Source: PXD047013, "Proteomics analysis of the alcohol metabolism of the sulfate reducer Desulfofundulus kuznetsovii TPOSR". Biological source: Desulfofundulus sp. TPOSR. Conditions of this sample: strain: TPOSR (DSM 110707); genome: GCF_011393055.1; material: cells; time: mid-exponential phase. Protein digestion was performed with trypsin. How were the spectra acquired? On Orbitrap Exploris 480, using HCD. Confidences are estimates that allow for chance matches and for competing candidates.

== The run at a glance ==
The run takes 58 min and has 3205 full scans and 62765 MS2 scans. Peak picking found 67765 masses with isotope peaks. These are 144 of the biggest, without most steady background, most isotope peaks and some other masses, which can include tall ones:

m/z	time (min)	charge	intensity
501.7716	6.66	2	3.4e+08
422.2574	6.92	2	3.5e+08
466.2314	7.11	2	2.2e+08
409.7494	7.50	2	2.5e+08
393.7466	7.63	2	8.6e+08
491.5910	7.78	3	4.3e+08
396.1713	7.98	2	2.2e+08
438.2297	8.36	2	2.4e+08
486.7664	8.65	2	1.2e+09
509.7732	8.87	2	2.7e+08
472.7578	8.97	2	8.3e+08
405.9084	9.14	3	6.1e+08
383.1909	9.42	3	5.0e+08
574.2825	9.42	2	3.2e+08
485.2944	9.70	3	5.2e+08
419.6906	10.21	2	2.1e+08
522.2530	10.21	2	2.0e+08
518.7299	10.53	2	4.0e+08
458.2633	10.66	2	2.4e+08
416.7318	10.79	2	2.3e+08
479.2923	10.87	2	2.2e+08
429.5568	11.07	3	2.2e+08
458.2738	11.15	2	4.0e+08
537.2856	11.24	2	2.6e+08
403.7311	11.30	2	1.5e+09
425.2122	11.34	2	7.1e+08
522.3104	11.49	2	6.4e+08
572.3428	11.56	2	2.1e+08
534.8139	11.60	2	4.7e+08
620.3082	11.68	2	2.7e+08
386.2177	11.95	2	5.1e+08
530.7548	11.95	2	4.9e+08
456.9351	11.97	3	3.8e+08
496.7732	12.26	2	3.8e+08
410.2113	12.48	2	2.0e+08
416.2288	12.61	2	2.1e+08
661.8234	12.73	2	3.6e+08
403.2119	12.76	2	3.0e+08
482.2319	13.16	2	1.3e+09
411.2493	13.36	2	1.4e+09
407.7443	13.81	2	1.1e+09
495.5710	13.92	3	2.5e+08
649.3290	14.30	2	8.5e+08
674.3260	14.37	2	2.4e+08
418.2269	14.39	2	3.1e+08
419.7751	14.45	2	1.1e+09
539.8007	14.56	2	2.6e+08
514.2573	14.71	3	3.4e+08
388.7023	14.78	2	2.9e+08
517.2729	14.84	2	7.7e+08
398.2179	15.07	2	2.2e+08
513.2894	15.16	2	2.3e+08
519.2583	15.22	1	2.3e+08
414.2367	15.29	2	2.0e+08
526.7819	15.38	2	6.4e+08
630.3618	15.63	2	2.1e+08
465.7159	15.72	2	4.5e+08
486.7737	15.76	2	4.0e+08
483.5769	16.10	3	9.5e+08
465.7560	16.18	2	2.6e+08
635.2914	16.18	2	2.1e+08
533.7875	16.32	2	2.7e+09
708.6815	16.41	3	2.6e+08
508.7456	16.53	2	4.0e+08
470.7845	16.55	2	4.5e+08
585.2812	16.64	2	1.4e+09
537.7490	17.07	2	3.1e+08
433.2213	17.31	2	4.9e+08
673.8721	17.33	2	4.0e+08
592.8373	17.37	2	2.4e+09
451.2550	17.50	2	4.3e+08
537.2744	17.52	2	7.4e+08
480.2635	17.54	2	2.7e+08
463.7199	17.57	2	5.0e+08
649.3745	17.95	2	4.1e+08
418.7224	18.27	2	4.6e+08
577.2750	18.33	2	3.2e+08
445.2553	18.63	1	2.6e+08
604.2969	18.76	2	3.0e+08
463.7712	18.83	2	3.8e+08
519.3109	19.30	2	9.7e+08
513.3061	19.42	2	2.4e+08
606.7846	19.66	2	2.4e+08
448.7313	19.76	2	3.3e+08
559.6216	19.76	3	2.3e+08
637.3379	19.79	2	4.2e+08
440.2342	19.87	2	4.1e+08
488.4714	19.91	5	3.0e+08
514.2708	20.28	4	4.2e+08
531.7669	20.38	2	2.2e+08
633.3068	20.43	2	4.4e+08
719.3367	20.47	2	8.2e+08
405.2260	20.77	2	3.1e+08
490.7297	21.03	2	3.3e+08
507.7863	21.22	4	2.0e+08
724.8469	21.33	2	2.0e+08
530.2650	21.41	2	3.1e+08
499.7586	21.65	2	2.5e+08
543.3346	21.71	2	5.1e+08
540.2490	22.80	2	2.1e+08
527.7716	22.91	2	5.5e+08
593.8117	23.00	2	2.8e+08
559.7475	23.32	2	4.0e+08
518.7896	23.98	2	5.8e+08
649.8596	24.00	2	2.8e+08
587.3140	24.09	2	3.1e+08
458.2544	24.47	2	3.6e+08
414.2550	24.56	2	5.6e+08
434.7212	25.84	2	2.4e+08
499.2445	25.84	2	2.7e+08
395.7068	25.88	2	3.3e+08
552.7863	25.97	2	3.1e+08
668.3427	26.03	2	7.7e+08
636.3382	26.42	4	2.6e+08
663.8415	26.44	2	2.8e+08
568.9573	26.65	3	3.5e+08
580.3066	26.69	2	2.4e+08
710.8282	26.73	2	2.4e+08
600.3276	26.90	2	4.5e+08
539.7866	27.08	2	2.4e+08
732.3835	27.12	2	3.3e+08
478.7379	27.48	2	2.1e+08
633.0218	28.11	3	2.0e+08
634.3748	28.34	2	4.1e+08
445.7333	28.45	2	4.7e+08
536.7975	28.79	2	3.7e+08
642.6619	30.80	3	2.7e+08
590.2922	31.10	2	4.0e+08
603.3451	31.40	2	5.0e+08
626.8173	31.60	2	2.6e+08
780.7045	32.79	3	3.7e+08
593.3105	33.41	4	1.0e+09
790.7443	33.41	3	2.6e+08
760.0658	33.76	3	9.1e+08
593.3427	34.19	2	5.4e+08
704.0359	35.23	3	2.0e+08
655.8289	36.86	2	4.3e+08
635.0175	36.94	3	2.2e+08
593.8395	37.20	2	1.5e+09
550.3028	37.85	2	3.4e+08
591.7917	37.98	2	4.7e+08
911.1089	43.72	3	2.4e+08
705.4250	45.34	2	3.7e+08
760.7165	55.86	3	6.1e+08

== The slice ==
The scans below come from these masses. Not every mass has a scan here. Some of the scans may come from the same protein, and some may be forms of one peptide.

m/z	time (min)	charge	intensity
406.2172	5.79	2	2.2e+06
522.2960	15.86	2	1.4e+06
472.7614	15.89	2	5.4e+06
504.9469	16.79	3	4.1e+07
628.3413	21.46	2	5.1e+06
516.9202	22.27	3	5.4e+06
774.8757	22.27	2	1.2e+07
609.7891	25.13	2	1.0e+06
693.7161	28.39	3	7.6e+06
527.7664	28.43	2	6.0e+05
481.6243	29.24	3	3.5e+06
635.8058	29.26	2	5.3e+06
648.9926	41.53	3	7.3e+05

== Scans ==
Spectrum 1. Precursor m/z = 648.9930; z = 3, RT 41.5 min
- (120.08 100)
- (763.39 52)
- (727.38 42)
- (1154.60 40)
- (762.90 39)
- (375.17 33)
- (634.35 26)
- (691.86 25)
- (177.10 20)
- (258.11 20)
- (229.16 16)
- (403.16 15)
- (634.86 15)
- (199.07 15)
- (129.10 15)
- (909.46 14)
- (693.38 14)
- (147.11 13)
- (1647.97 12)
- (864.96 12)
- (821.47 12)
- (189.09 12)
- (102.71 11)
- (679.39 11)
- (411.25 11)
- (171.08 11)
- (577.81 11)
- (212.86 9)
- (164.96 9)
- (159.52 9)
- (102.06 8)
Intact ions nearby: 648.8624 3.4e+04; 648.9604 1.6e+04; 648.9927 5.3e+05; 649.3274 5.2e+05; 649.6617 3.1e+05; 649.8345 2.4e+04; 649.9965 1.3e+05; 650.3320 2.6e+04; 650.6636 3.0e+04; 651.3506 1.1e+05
Likeliest peptide: ESGFAADIGFEKFWNVK [0.99]
Source protein: Formate--tetrahydrofolate ligase (fhs, A0A1M6DXT7, Desulfofundulus thermosubterraneus)
What each peak is: 147.11 -> y1; 693.38 -> y5; 821.47 -> y6; 411.25 -> y6 2+; 1154.60 -> y9; 577.81 -> y9 2+; 634.35 -> y10 2+; 691.86 -> y11 2+; 727.38 -> y12 2+; 762.90 -> y13 2+; 864.96 -> y15 2+; 129.10 -> y1-H2O; 229.16 -> y2-NH3; 199.07 -> b2-H2O; 403.16 -> b4-H2O; 102.06 -> a1; 189.09 -> a2; 258.11 -> internal-AAD; 120.08 -> imm(F)

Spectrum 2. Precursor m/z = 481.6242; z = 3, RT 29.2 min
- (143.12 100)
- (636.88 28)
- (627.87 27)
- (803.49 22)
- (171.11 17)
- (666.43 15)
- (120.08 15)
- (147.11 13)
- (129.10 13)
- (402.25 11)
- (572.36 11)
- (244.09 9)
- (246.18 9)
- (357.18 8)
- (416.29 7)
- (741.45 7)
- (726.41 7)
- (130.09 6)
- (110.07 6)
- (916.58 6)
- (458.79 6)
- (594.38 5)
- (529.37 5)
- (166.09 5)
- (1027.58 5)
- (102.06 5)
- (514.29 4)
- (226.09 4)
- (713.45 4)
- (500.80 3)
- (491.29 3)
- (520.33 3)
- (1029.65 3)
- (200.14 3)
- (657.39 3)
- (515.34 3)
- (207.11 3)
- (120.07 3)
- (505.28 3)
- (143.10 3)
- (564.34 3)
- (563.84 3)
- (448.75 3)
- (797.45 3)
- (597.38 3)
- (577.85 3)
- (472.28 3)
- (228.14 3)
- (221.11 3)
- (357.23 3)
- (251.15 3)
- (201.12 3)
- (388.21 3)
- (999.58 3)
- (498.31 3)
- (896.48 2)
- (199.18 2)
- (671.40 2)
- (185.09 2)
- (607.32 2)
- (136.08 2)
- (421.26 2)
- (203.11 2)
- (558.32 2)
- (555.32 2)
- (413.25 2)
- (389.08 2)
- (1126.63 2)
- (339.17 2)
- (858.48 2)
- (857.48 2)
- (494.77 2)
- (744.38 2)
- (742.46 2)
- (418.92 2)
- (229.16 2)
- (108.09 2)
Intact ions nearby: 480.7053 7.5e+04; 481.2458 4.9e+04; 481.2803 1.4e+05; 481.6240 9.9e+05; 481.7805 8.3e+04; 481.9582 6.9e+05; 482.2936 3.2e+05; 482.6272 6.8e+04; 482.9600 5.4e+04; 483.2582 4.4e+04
Likeliest peptide: GIENLIHHIGIVK [0.99]
Source protein: Formate--tetrahydrofolate ligase (fhs, A0A1M6DXT7, Desulfofundulus thermosubterraneus)
What each peak is: 147.11 -> y1; 246.18 -> y2; 416.29 -> y4; 529.37 -> y5; 666.43 -> y6; 803.49 -> y7; 402.25 -> y7 2+; 916.58 -> y8; 458.79 -> y8 2+; 515.34 -> y9 2+; 572.36 -> y10 2+; 636.88 -> y11 2+; 171.11 -> b2; 1027.58 -> b9; 514.29 -> b9 2+; 129.10 -> y1-H2O; 130.09 -> y1-NH3; 229.16 -> y2-NH3; 563.84 -> y10-NH3 2+; 627.87 -> y11-H2O 2+; 896.48 -> b8-H2O; 448.75 -> b8-H2O 2+; 505.28 -> b9-H2O 2+; 143.12 -> a2; 999.58 -> a9; 200.14 -> internal-NL-CO; 226.09 -> internal-EN-H2O; 228.14 -> internal-NL; 244.09 -> internal-EN; 251.15 -> internal-IH; 339.17 -> internal-IEN-H2O; 357.18 -> internal-IEN; 388.21 -> internal-IHH; 421.26 -> internal-HIGI; 102.06 -> imm(E); 110.07 -> imm(H)

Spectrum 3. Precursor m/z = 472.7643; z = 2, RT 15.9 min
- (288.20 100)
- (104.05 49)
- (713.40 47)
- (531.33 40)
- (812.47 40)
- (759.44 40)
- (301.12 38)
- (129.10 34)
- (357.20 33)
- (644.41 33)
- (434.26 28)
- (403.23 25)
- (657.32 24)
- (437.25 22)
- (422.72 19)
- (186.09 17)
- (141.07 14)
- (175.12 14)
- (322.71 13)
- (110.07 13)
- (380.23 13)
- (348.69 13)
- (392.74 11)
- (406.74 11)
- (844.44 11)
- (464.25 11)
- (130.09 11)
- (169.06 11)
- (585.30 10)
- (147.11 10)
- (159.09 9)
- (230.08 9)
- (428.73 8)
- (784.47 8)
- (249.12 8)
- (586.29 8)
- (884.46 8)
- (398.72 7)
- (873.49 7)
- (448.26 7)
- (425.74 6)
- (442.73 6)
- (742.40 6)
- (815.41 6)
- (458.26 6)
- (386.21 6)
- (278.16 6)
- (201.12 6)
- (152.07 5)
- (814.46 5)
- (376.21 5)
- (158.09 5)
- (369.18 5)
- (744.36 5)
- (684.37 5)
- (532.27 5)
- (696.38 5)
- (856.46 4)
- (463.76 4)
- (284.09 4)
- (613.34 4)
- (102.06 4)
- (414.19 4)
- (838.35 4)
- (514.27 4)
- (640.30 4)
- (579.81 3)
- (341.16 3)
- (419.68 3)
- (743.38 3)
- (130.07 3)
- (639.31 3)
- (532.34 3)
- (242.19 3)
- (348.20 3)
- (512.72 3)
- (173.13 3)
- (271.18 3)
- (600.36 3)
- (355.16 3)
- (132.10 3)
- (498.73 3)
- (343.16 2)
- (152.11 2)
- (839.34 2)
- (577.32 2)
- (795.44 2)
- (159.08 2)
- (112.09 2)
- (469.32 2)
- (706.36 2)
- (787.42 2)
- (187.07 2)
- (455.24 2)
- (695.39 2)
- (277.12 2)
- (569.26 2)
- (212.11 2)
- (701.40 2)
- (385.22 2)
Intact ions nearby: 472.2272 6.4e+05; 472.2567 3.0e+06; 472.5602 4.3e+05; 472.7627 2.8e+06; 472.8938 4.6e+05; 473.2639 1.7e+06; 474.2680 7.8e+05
Likeliest peptide: ANDLKDLR [0.99]
Source protein: Formate--tetrahydrofolate ligase (fhs, A0A1M6DXT7, Desulfofundulus thermosubterraneus)
What each peak is: 175.12 -> y1; 288.20 -> y2; 403.23 -> y3; 531.33 -> y4; 644.41 -> y5; 322.71 -> y5 2+; 759.44 -> y6; 380.23 -> y6 2+; 873.49 -> y7; 437.25 -> y7 2+; 186.09 -> b2; 301.12 -> b3; 657.32 -> b6; 271.18 -> y2-NH3; 385.22 -> y3-H2O; 386.21 -> y3-NH3; 856.46 -> y7-NH3; 428.73 -> y7-NH3 2+; 169.06 -> b2-NH3; 284.09 -> b3-NH3; 639.31 -> b6-H2O; 640.30 -> b6-NH3; 158.09 -> a2; 463.76 -> parent-H2O 2+; 464.25 -> parent-NH3 2+; 230.08 -> internal-ND; 242.19 -> internal-LK; 343.16 -> internal-NDL; 112.09 -> imm(R-NH3)

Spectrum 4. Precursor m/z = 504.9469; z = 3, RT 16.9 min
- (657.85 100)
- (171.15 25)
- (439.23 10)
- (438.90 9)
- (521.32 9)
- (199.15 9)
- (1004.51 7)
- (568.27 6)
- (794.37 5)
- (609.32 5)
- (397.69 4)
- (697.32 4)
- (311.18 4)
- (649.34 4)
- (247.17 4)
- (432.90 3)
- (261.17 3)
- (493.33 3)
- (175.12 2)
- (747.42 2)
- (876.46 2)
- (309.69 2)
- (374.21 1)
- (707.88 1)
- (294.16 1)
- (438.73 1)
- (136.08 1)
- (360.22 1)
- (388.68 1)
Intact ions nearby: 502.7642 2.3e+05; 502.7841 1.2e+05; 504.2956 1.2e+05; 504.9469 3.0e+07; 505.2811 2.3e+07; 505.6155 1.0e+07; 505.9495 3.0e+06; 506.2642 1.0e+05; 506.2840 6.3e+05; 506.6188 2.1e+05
Likeliest peptide: VVPGRPIPEEYTR [0.99]
Source protein: Formate--tetrahydrofolate ligase (fhs, A0A1M6DXT7, Desulfofundulus thermosubterraneus)
What each peak is: 175.12 -> y1; 439.23 -> y3; 568.27 -> y4; 697.32 -> y5; 794.37 -> y6; 397.69 -> y6 2+; 1004.51 -> y8; 609.32 -> y10 2+; 657.85 -> y11 2+; 438.90 -> y11 3+; 199.15 -> b2; 388.68 -> y6-H2O 2+; 649.34 -> y11-NH3 2+; 171.15 -> a2; 311.18 -> internal-PGR; 521.32 -> internal-PGRPI; 136.08 -> imm(Y)

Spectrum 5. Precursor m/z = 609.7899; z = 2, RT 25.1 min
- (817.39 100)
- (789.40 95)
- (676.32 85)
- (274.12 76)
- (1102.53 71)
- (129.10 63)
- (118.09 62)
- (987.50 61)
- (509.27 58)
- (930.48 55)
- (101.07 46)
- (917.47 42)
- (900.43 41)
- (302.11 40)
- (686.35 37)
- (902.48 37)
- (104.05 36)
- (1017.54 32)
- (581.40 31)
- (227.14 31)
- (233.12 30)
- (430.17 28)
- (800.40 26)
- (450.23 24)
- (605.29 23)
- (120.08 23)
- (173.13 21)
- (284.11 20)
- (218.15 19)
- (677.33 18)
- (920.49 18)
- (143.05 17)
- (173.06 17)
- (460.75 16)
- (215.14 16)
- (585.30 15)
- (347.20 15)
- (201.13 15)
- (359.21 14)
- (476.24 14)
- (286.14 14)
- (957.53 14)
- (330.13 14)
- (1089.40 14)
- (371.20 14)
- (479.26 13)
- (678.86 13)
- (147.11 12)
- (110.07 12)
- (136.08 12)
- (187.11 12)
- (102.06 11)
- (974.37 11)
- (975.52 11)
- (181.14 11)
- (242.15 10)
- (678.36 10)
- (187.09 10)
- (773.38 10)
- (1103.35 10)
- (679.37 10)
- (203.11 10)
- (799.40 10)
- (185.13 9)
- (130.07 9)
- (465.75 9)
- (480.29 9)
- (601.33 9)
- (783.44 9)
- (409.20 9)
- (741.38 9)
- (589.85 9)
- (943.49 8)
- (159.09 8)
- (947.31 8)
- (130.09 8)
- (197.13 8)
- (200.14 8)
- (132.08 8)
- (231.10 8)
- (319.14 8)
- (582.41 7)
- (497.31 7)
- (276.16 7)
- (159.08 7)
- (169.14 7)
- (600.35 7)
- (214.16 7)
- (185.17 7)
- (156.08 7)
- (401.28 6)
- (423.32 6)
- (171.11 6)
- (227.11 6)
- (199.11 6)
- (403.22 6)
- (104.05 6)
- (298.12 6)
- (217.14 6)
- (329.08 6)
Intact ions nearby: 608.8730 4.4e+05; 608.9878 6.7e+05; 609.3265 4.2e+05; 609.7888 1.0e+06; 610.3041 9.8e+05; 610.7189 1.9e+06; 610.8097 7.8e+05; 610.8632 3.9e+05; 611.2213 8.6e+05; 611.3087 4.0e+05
Likeliest peptide: DWQIAEEAEK [0.99]
Source protein: Formate--tetrahydrofolate ligase (fhs, A0A1M6DXT7, Desulfofundulus thermosubterraneus)
What each peak is: 147.11 -> y1; 276.16 -> y2; 347.20 -> y3; 476.24 -> y4; 605.29 -> y5; 676.32 -> y6; 789.40 -> y7; 917.47 -> y8; 302.11 -> b2; 430.17 -> b3; 129.10 -> y1-H2O; 130.09 -> y1-NH3; 900.43 -> y8-NH3; 450.23 -> y8-H2O 2+; 284.11 -> b2-H2O; 274.12 -> a2; 330.13 -> internal-AEE; 101.07 -> imm(Q); 102.06 -> imm(E); 159.09 -> imm(W)

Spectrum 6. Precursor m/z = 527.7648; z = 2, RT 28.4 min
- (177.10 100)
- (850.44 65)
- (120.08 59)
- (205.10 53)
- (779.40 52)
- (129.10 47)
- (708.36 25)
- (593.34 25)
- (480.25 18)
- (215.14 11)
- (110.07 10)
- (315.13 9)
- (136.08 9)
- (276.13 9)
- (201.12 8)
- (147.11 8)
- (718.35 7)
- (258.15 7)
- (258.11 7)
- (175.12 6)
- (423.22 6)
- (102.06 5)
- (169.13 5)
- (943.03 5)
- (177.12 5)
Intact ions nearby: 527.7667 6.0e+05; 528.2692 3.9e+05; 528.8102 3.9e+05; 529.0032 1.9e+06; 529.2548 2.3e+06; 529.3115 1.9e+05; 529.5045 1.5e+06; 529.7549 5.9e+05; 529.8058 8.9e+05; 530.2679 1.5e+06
Likeliest peptide: GFAADIGFEK [0.99]
Source protein: Formate--tetrahydrofolate ligase (fhs, A0A1M6DXT7, Desulfofundulus thermosubterraneus)
What each peak is: 147.11 -> y1; 423.22 -> y3; 480.25 -> y4; 593.34 -> y5; 708.36 -> y6; 779.40 -> y7; 850.44 -> y8; 205.10 -> b2; 276.13 -> b3; 129.10 -> y1-H2O; 258.15 -> y2-H2O; 177.10 -> a2; 102.06 -> imm(E); 120.08 -> imm(F)

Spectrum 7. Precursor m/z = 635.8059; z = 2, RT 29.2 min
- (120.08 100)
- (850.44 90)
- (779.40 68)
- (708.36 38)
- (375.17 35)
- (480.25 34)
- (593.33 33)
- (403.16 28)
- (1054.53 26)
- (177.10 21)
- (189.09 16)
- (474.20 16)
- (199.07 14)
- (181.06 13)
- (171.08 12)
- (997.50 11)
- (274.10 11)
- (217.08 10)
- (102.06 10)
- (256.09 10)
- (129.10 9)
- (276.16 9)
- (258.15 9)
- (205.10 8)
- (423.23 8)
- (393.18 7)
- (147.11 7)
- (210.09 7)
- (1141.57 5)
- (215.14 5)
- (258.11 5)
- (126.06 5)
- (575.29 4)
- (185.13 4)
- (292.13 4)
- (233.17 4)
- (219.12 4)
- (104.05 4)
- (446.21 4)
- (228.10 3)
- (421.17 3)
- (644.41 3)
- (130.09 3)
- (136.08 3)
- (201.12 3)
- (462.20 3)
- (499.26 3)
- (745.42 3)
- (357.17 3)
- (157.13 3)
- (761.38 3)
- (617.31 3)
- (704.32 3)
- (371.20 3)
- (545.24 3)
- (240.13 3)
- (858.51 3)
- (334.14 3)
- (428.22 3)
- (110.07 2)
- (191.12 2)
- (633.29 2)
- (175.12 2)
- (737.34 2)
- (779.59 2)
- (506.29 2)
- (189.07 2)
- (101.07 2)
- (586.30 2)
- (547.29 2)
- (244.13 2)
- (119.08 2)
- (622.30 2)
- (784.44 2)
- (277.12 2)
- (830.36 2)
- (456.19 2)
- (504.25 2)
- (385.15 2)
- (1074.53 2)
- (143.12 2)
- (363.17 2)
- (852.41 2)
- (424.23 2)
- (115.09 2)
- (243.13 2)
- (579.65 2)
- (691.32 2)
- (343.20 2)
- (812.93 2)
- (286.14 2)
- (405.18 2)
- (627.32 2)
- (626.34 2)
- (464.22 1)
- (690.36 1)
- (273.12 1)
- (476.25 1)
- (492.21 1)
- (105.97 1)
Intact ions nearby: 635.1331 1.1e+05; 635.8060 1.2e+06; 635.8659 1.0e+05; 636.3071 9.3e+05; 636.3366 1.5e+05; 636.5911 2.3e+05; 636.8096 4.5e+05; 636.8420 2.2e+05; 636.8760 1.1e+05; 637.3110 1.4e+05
Relative to scan 6, the neutral mass is about 216.08 Da heavier. Shared peaks include that scan's y1, y3, y4, y5, y6, y7 and y8. Shifted by that mass: that scan's b2 to 421.17 (b4 here), b3 to 492.21 (b5 here).
Likeliest peptide: ESGFAADIGFEK [0.99]
Source protein: Formate--tetrahydrofolate ligase (fhs, A0A1M6DXT7, Desulfofundulus thermosubterraneus)
What each peak is: 147.11 -> y1; 423.23 -> y3; 480.25 -> y4; 593.33 -> y5; 708.36 -> y6; 779.40 -> y7; 850.44 -> y8; 997.50 -> y9; 499.26 -> y9 2+; 1054.53 -> y10; 1141.57 -> y11; 217.08 -> b2; 274.10 -> b3; 421.17 -> b4; 492.21 -> b5; 129.10 -> y1-H2O; 130.09 -> y1-NH3; 258.15 -> y2-H2O; 761.38 -> y7-H2O; 199.07 -> b2-H2O; 256.09 -> b3-H2O; 403.16 -> b4-H2O; 474.20 -> b5-H2O; 545.24 -> b6-H2O; 102.06 -> a1; 189.09 -> a2; 393.18 -> a4; 464.22 -> a5; 177.10 -> internal-GF-CO; 191.12 -> internal-FA-CO; 205.10 -> internal-GF; 219.12 -> internal-FA; 258.11 -> internal-AAD; 277.12 -> internal-FE; 286.14 -> internal-DIG; 292.13 -> internal-SGF; 334.14 -> internal-GFE; 363.17 -> internal-SGFA; 371.20 -> internal-AADI; 405.18 -> internal-FAAD; 120.08 -> imm(F)

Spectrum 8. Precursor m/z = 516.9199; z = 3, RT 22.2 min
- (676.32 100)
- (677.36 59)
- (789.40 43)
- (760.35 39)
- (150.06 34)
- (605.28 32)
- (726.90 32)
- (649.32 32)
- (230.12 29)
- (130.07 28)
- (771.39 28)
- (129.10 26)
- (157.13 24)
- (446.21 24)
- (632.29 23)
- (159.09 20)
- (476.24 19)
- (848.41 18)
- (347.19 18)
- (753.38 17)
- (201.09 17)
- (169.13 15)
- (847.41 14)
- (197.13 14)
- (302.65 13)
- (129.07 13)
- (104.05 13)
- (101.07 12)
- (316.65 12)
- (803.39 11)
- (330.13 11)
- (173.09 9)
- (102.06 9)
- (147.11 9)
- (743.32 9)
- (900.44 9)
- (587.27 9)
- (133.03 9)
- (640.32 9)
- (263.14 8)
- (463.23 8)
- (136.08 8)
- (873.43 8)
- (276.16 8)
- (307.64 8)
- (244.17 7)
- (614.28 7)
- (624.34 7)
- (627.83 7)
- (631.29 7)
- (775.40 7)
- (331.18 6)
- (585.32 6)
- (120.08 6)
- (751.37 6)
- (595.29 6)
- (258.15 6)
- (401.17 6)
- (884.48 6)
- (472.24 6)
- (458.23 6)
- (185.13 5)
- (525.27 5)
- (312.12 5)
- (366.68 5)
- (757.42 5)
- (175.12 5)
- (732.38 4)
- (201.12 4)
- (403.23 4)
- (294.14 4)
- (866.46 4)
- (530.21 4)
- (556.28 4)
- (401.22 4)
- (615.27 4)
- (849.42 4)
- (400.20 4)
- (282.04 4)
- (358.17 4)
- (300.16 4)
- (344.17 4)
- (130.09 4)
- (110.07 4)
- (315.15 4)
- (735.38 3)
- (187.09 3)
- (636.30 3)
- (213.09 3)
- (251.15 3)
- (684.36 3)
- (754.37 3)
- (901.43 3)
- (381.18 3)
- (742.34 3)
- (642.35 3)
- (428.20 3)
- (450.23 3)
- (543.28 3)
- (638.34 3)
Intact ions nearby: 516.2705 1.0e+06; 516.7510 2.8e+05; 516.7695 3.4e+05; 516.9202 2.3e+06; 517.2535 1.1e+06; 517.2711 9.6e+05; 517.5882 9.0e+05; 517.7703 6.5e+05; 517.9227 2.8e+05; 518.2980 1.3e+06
Relative to scan 5, the neutral mass is about 330.17 Da heavier. The peaks in common include scan 5's y1, y2, y3, y4, y5, y6 and y7. Shifted by that mass: scan 5's b2 to 632.29 (b5 here), b3 to 760.35 (b6 here).
Likeliest peptide: KMADWQIAEEAEK [0.99]
Source protein: Formate--tetrahydrofolate ligase (fhs, A0A1M6DXT7, Desulfofundulus thermosubterraneus)
What each peak is: 147.11 -> y1; 276.16 -> y2; 347.19 -> y3; 476.24 -> y4; 605.28 -> y5; 676.32 -> y6; 789.40 -> y7; 331.18 -> b3; 446.21 -> b4; 632.29 -> b5; 316.65 -> b5 2+; 760.35 -> b6; 873.43 -> b7; 129.10 -> y1-H2O; 130.09 -> y1-NH3; 258.15 -> y2-H2O; 458.23 -> y4-H2O; 587.27 -> y5-H2O; 294.14 -> y5-H2O 2+; 771.39 -> y7-H2O; 900.44 -> y8-NH3; 450.23 -> y8-H2O 2+; 543.28 -> y9-H2O 2+; 636.30 -> y11-H2O 2+; 428.20 -> b4-H2O; 614.28 -> b5-H2O; 615.27 -> b5-NH3; 307.64 -> b5-H2O 2+; 742.34 -> b6-H2O; 743.32 -> b6-NH3; 157.13 -> internal-IA-CO; 173.09 -> internal-AE-CO; 185.13 -> internal-IA; 201.09 -> internal-AE; 312.12 -> internal-AEE-H2O; 315.15 -> internal-WQ; 330.13 -> internal-AEE; 101.07 -> imm(Q); 102.06 -> imm(E); 104.05 -> imm(M); 159.09 -> imm(W)

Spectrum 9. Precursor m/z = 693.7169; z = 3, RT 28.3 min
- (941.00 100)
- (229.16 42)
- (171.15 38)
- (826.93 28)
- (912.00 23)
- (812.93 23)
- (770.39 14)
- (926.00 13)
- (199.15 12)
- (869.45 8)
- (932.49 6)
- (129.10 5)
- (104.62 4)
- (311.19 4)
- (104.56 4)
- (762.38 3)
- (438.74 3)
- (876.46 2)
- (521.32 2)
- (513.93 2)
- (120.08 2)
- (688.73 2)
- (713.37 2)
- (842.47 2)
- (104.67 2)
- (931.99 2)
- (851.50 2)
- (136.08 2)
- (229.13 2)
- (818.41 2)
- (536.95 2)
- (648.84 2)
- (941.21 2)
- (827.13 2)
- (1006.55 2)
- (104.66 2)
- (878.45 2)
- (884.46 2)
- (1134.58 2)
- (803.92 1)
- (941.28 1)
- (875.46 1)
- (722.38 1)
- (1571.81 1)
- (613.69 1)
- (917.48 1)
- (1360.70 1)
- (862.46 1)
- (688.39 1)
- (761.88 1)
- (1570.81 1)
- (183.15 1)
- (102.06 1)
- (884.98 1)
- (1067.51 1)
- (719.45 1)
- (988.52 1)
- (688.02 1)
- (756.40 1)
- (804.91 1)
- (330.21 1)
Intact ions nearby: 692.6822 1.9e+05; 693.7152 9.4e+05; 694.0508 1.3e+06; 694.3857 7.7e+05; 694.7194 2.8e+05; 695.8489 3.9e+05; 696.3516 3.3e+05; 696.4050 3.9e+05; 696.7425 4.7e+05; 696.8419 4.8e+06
Compared with scan 4, this peptide measures about 566.31 Da heavier. The peaks in common include scan 4's b2. Moved by the same mass, divided by the ion's charge: that scan's y4 to 1134.58 (y9 here), y6 to 1360.70 (y11 here), y8 to 1570.81 (y13 here), y11 2+ to 941.00 (y16 2+ here).
Likeliest peptide: VVPGRPIPEEYTRENLPL [0.90]
Source protein: Formate--tetrahydrofolate ligase (fhs, A0A1M6DXT7, Desulfofundulus thermosubterraneus)
What each peak is: 229.16 -> y2; 842.47 -> y7; 1134.58 -> y9; 1360.70 -> y11; 1570.81 -> y13; 941.00 -> y16 2+; 199.15 -> b2; 719.45 -> b7; 869.45 -> b15 2+; 926.00 -> b16 2+; 988.52 -> y8-NH3; 931.99 -> y16-H2O 2+; 932.49 -> y16-NH3 2+; 803.92 -> b14-NH3 2+; 917.48 -> b16-NH3 2+; 171.15 -> a2; 311.19 -> internal-PGR; 521.32 -> internal-PGRPI; 102.06 -> imm(E); 136.08 -> imm(Y); 1571.81 -> y13 M+1

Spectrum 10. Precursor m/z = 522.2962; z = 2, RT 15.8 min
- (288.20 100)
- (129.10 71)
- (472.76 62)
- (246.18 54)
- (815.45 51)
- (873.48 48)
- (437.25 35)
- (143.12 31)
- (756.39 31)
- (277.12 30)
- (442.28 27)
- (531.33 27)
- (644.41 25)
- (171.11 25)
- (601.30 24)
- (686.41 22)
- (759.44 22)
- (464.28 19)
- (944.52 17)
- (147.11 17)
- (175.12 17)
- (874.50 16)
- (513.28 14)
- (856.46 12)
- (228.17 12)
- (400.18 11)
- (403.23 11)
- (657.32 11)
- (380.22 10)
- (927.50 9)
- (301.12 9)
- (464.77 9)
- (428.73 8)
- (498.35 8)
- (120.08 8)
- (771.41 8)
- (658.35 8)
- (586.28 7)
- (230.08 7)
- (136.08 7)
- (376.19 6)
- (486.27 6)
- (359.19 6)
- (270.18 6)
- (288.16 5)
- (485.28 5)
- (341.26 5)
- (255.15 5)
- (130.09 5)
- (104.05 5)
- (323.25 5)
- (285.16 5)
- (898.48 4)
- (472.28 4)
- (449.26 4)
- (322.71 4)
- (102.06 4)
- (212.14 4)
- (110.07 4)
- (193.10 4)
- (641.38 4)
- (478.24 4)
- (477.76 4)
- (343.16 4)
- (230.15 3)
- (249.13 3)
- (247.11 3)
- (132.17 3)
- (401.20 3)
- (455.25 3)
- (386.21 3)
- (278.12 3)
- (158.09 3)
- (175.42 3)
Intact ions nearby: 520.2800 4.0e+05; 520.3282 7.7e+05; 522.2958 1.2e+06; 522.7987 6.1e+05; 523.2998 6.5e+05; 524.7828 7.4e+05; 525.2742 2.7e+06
Relative to scan 3, the neutral mass is about 99.06 Da heavier. Shared peaks include scan 3's y3, y4, y5, y5 2+, y6, y6 2+, y7 and y7 2+. Moved by the same mass: that scan's b2 to 285.16 (b3 here), b3 to 400.18 (b4 here), b6 to 756.39 (b7 here).
Likeliest peptide: VANDLKDLR [0.90]
Source protein: Formate--tetrahydrofolate ligase (fhs, A0A1M6DXT7, Desulfofundulus thermosubterraneus)
What each peak is: 175.12 -> y1; 288.20 -> y2; 403.23 -> y3; 531.33 -> y4; 644.41 -> y5; 322.71 -> y5 2+; 759.44 -> y6; 380.22 -> y6 2+; 873.48 -> y7; 437.25 -> y7 2+; 944.52 -> y8; 472.76 -> y8 2+; 171.11 -> b2; 285.16 -> b3; 400.18 -> b4; 756.39 -> b7; 158.09 -> y1-NH3; 856.46 -> y7-NH3; 428.73 -> y7-NH3 2+; 927.50 -> y8-NH3; 143.12 -> a2; 230.08 -> internal-ND; 301.12 -> internal-AND; 343.16 -> internal-NDL

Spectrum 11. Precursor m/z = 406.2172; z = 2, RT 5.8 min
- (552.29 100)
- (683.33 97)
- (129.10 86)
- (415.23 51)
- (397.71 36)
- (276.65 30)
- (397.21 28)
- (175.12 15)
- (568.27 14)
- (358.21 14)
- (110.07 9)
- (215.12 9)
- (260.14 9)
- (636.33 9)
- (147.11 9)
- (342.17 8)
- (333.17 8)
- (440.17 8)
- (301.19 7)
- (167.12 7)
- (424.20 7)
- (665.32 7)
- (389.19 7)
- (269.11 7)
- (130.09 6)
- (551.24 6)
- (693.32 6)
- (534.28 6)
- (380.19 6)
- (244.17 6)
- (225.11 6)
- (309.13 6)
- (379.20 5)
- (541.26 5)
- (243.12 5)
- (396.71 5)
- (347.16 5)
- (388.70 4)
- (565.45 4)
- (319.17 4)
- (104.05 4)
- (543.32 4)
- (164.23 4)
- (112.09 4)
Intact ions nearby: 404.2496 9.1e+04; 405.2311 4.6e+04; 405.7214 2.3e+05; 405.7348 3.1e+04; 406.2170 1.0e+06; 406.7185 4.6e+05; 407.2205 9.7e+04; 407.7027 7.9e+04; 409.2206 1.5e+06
Likeliest peptide: KMHGGGPK [0.99]
Source protein: Formate--tetrahydrofolate ligase (fhs, A0A1M6DXT7, Desulfofundulus thermosubterraneus)
What each peak is: 147.11 -> y1; 244.17 -> y2; 301.19 -> y3; 358.21 -> y4; 415.23 -> y5; 552.29 -> y6; 276.65 -> y6 2+; 683.33 -> y7; 342.17 -> y7 2+; 260.14 -> b2; 568.27 -> b6; 665.32 -> b7; 333.17 -> b7 2+; 129.10 -> y1-H2O; 130.09 -> y1-NH3; 243.12 -> b2-NH3; 379.20 -> b3-H2O; 551.24 -> b6-NH3; 397.21 -> parent-H2O 2+; 397.71 -> parent-NH3 2+; 269.11 -> internal-MH; 309.13 -> internal-HGGG; 104.05 -> imm(M); 110.07 -> imm(H)

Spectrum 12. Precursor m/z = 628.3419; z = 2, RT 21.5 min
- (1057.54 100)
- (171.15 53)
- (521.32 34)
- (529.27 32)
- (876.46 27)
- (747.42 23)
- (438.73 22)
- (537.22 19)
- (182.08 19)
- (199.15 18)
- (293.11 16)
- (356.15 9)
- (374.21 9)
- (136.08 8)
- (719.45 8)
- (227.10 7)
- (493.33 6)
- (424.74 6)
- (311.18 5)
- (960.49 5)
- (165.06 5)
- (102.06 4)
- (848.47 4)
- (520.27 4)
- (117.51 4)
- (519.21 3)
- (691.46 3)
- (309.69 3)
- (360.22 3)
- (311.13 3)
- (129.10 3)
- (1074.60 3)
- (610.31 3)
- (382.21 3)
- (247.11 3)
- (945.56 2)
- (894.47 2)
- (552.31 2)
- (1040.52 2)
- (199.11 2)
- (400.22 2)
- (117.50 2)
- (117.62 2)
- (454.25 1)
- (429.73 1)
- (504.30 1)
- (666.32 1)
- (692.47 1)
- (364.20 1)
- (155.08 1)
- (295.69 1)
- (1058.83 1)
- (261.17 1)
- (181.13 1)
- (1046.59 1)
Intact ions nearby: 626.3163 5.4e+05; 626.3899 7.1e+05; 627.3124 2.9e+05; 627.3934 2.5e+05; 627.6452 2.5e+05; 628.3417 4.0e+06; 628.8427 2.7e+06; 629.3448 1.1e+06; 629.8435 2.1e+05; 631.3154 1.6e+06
Relative to scan 4, the neutral mass is about 257.15 Da lighter. The peaks in common include that scan's b2. Shifted by that mass, divided by the ion's charge: scan 4's y3 to 182.08 (y1 here), y4 to 311.13 (y2 here), y6 to 537.22 (y4 here), y11 2+ to 529.27 (y9 2+ here).
Likeliest peptide: VVPGRPIPEEY [0.99]
Source protein: Formate--tetrahydrofolate ligase (fhs, A0A1M6DXT7, Desulfofundulus thermosubterraneus)
What each peak is: 182.08 -> y1; 311.13 -> y2; 537.22 -> y4; 960.49 -> y8; 1057.54 -> y9; 529.27 -> y9 2+; 199.15 -> b2; 719.45 -> b7; 945.56 -> b9; 1074.60 -> b10; 293.11 -> y2-H2O; 519.21 -> y4-H2O; 1040.52 -> y9-NH3; 520.27 -> y9-H2O 2+; 181.13 -> b2-H2O; 171.15 -> a2; 691.46 -> a7; 155.08 -> internal-PG; 199.11 -> internal-PE-CO; 227.10 -> internal-PE; 311.18 -> internal-PGR; 356.15 -> internal-PEE; 521.32 -> internal-PGRPI; 102.06 -> imm(E); 136.08 -> imm(Y)

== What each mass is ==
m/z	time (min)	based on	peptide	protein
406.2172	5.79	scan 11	KMHGGGPK	fhs
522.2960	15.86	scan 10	VANDLKDLR	fhs
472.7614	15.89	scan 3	ANDLKDLR	fhs
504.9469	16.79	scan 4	VVPGRPIPEEYTR	fhs
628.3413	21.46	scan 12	VVPGRPIPEEY	fhs
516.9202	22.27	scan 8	KMADWQIAEEAEK	fhs
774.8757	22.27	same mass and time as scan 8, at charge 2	KMADWQIAEEAEK	fhs
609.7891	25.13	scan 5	DWQIAEEAEK	fhs
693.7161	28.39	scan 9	VVPGRPIPEEYTRENLPL	fhs
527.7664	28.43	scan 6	GFAADIGFEK	fhs
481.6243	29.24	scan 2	GIENLIHHIGIVK	fhs
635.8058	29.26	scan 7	ESGFAADIGFEK	fhs
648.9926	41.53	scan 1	ESGFAADIGFEKFWNVK	fhs

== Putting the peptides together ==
- Scans 1, 2, 3, 4, 5, 6, 7, 8, 9, 10, 11 and 12: 12 peptides of Formate--tetrahydrofolate ligase (fhs, A0A1M6DXT7, Desulfofundulus thermosubterraneus). These scans cover residues 7-19, 229-237, 319-335, 356-381 and 385-397 of its 586 residues.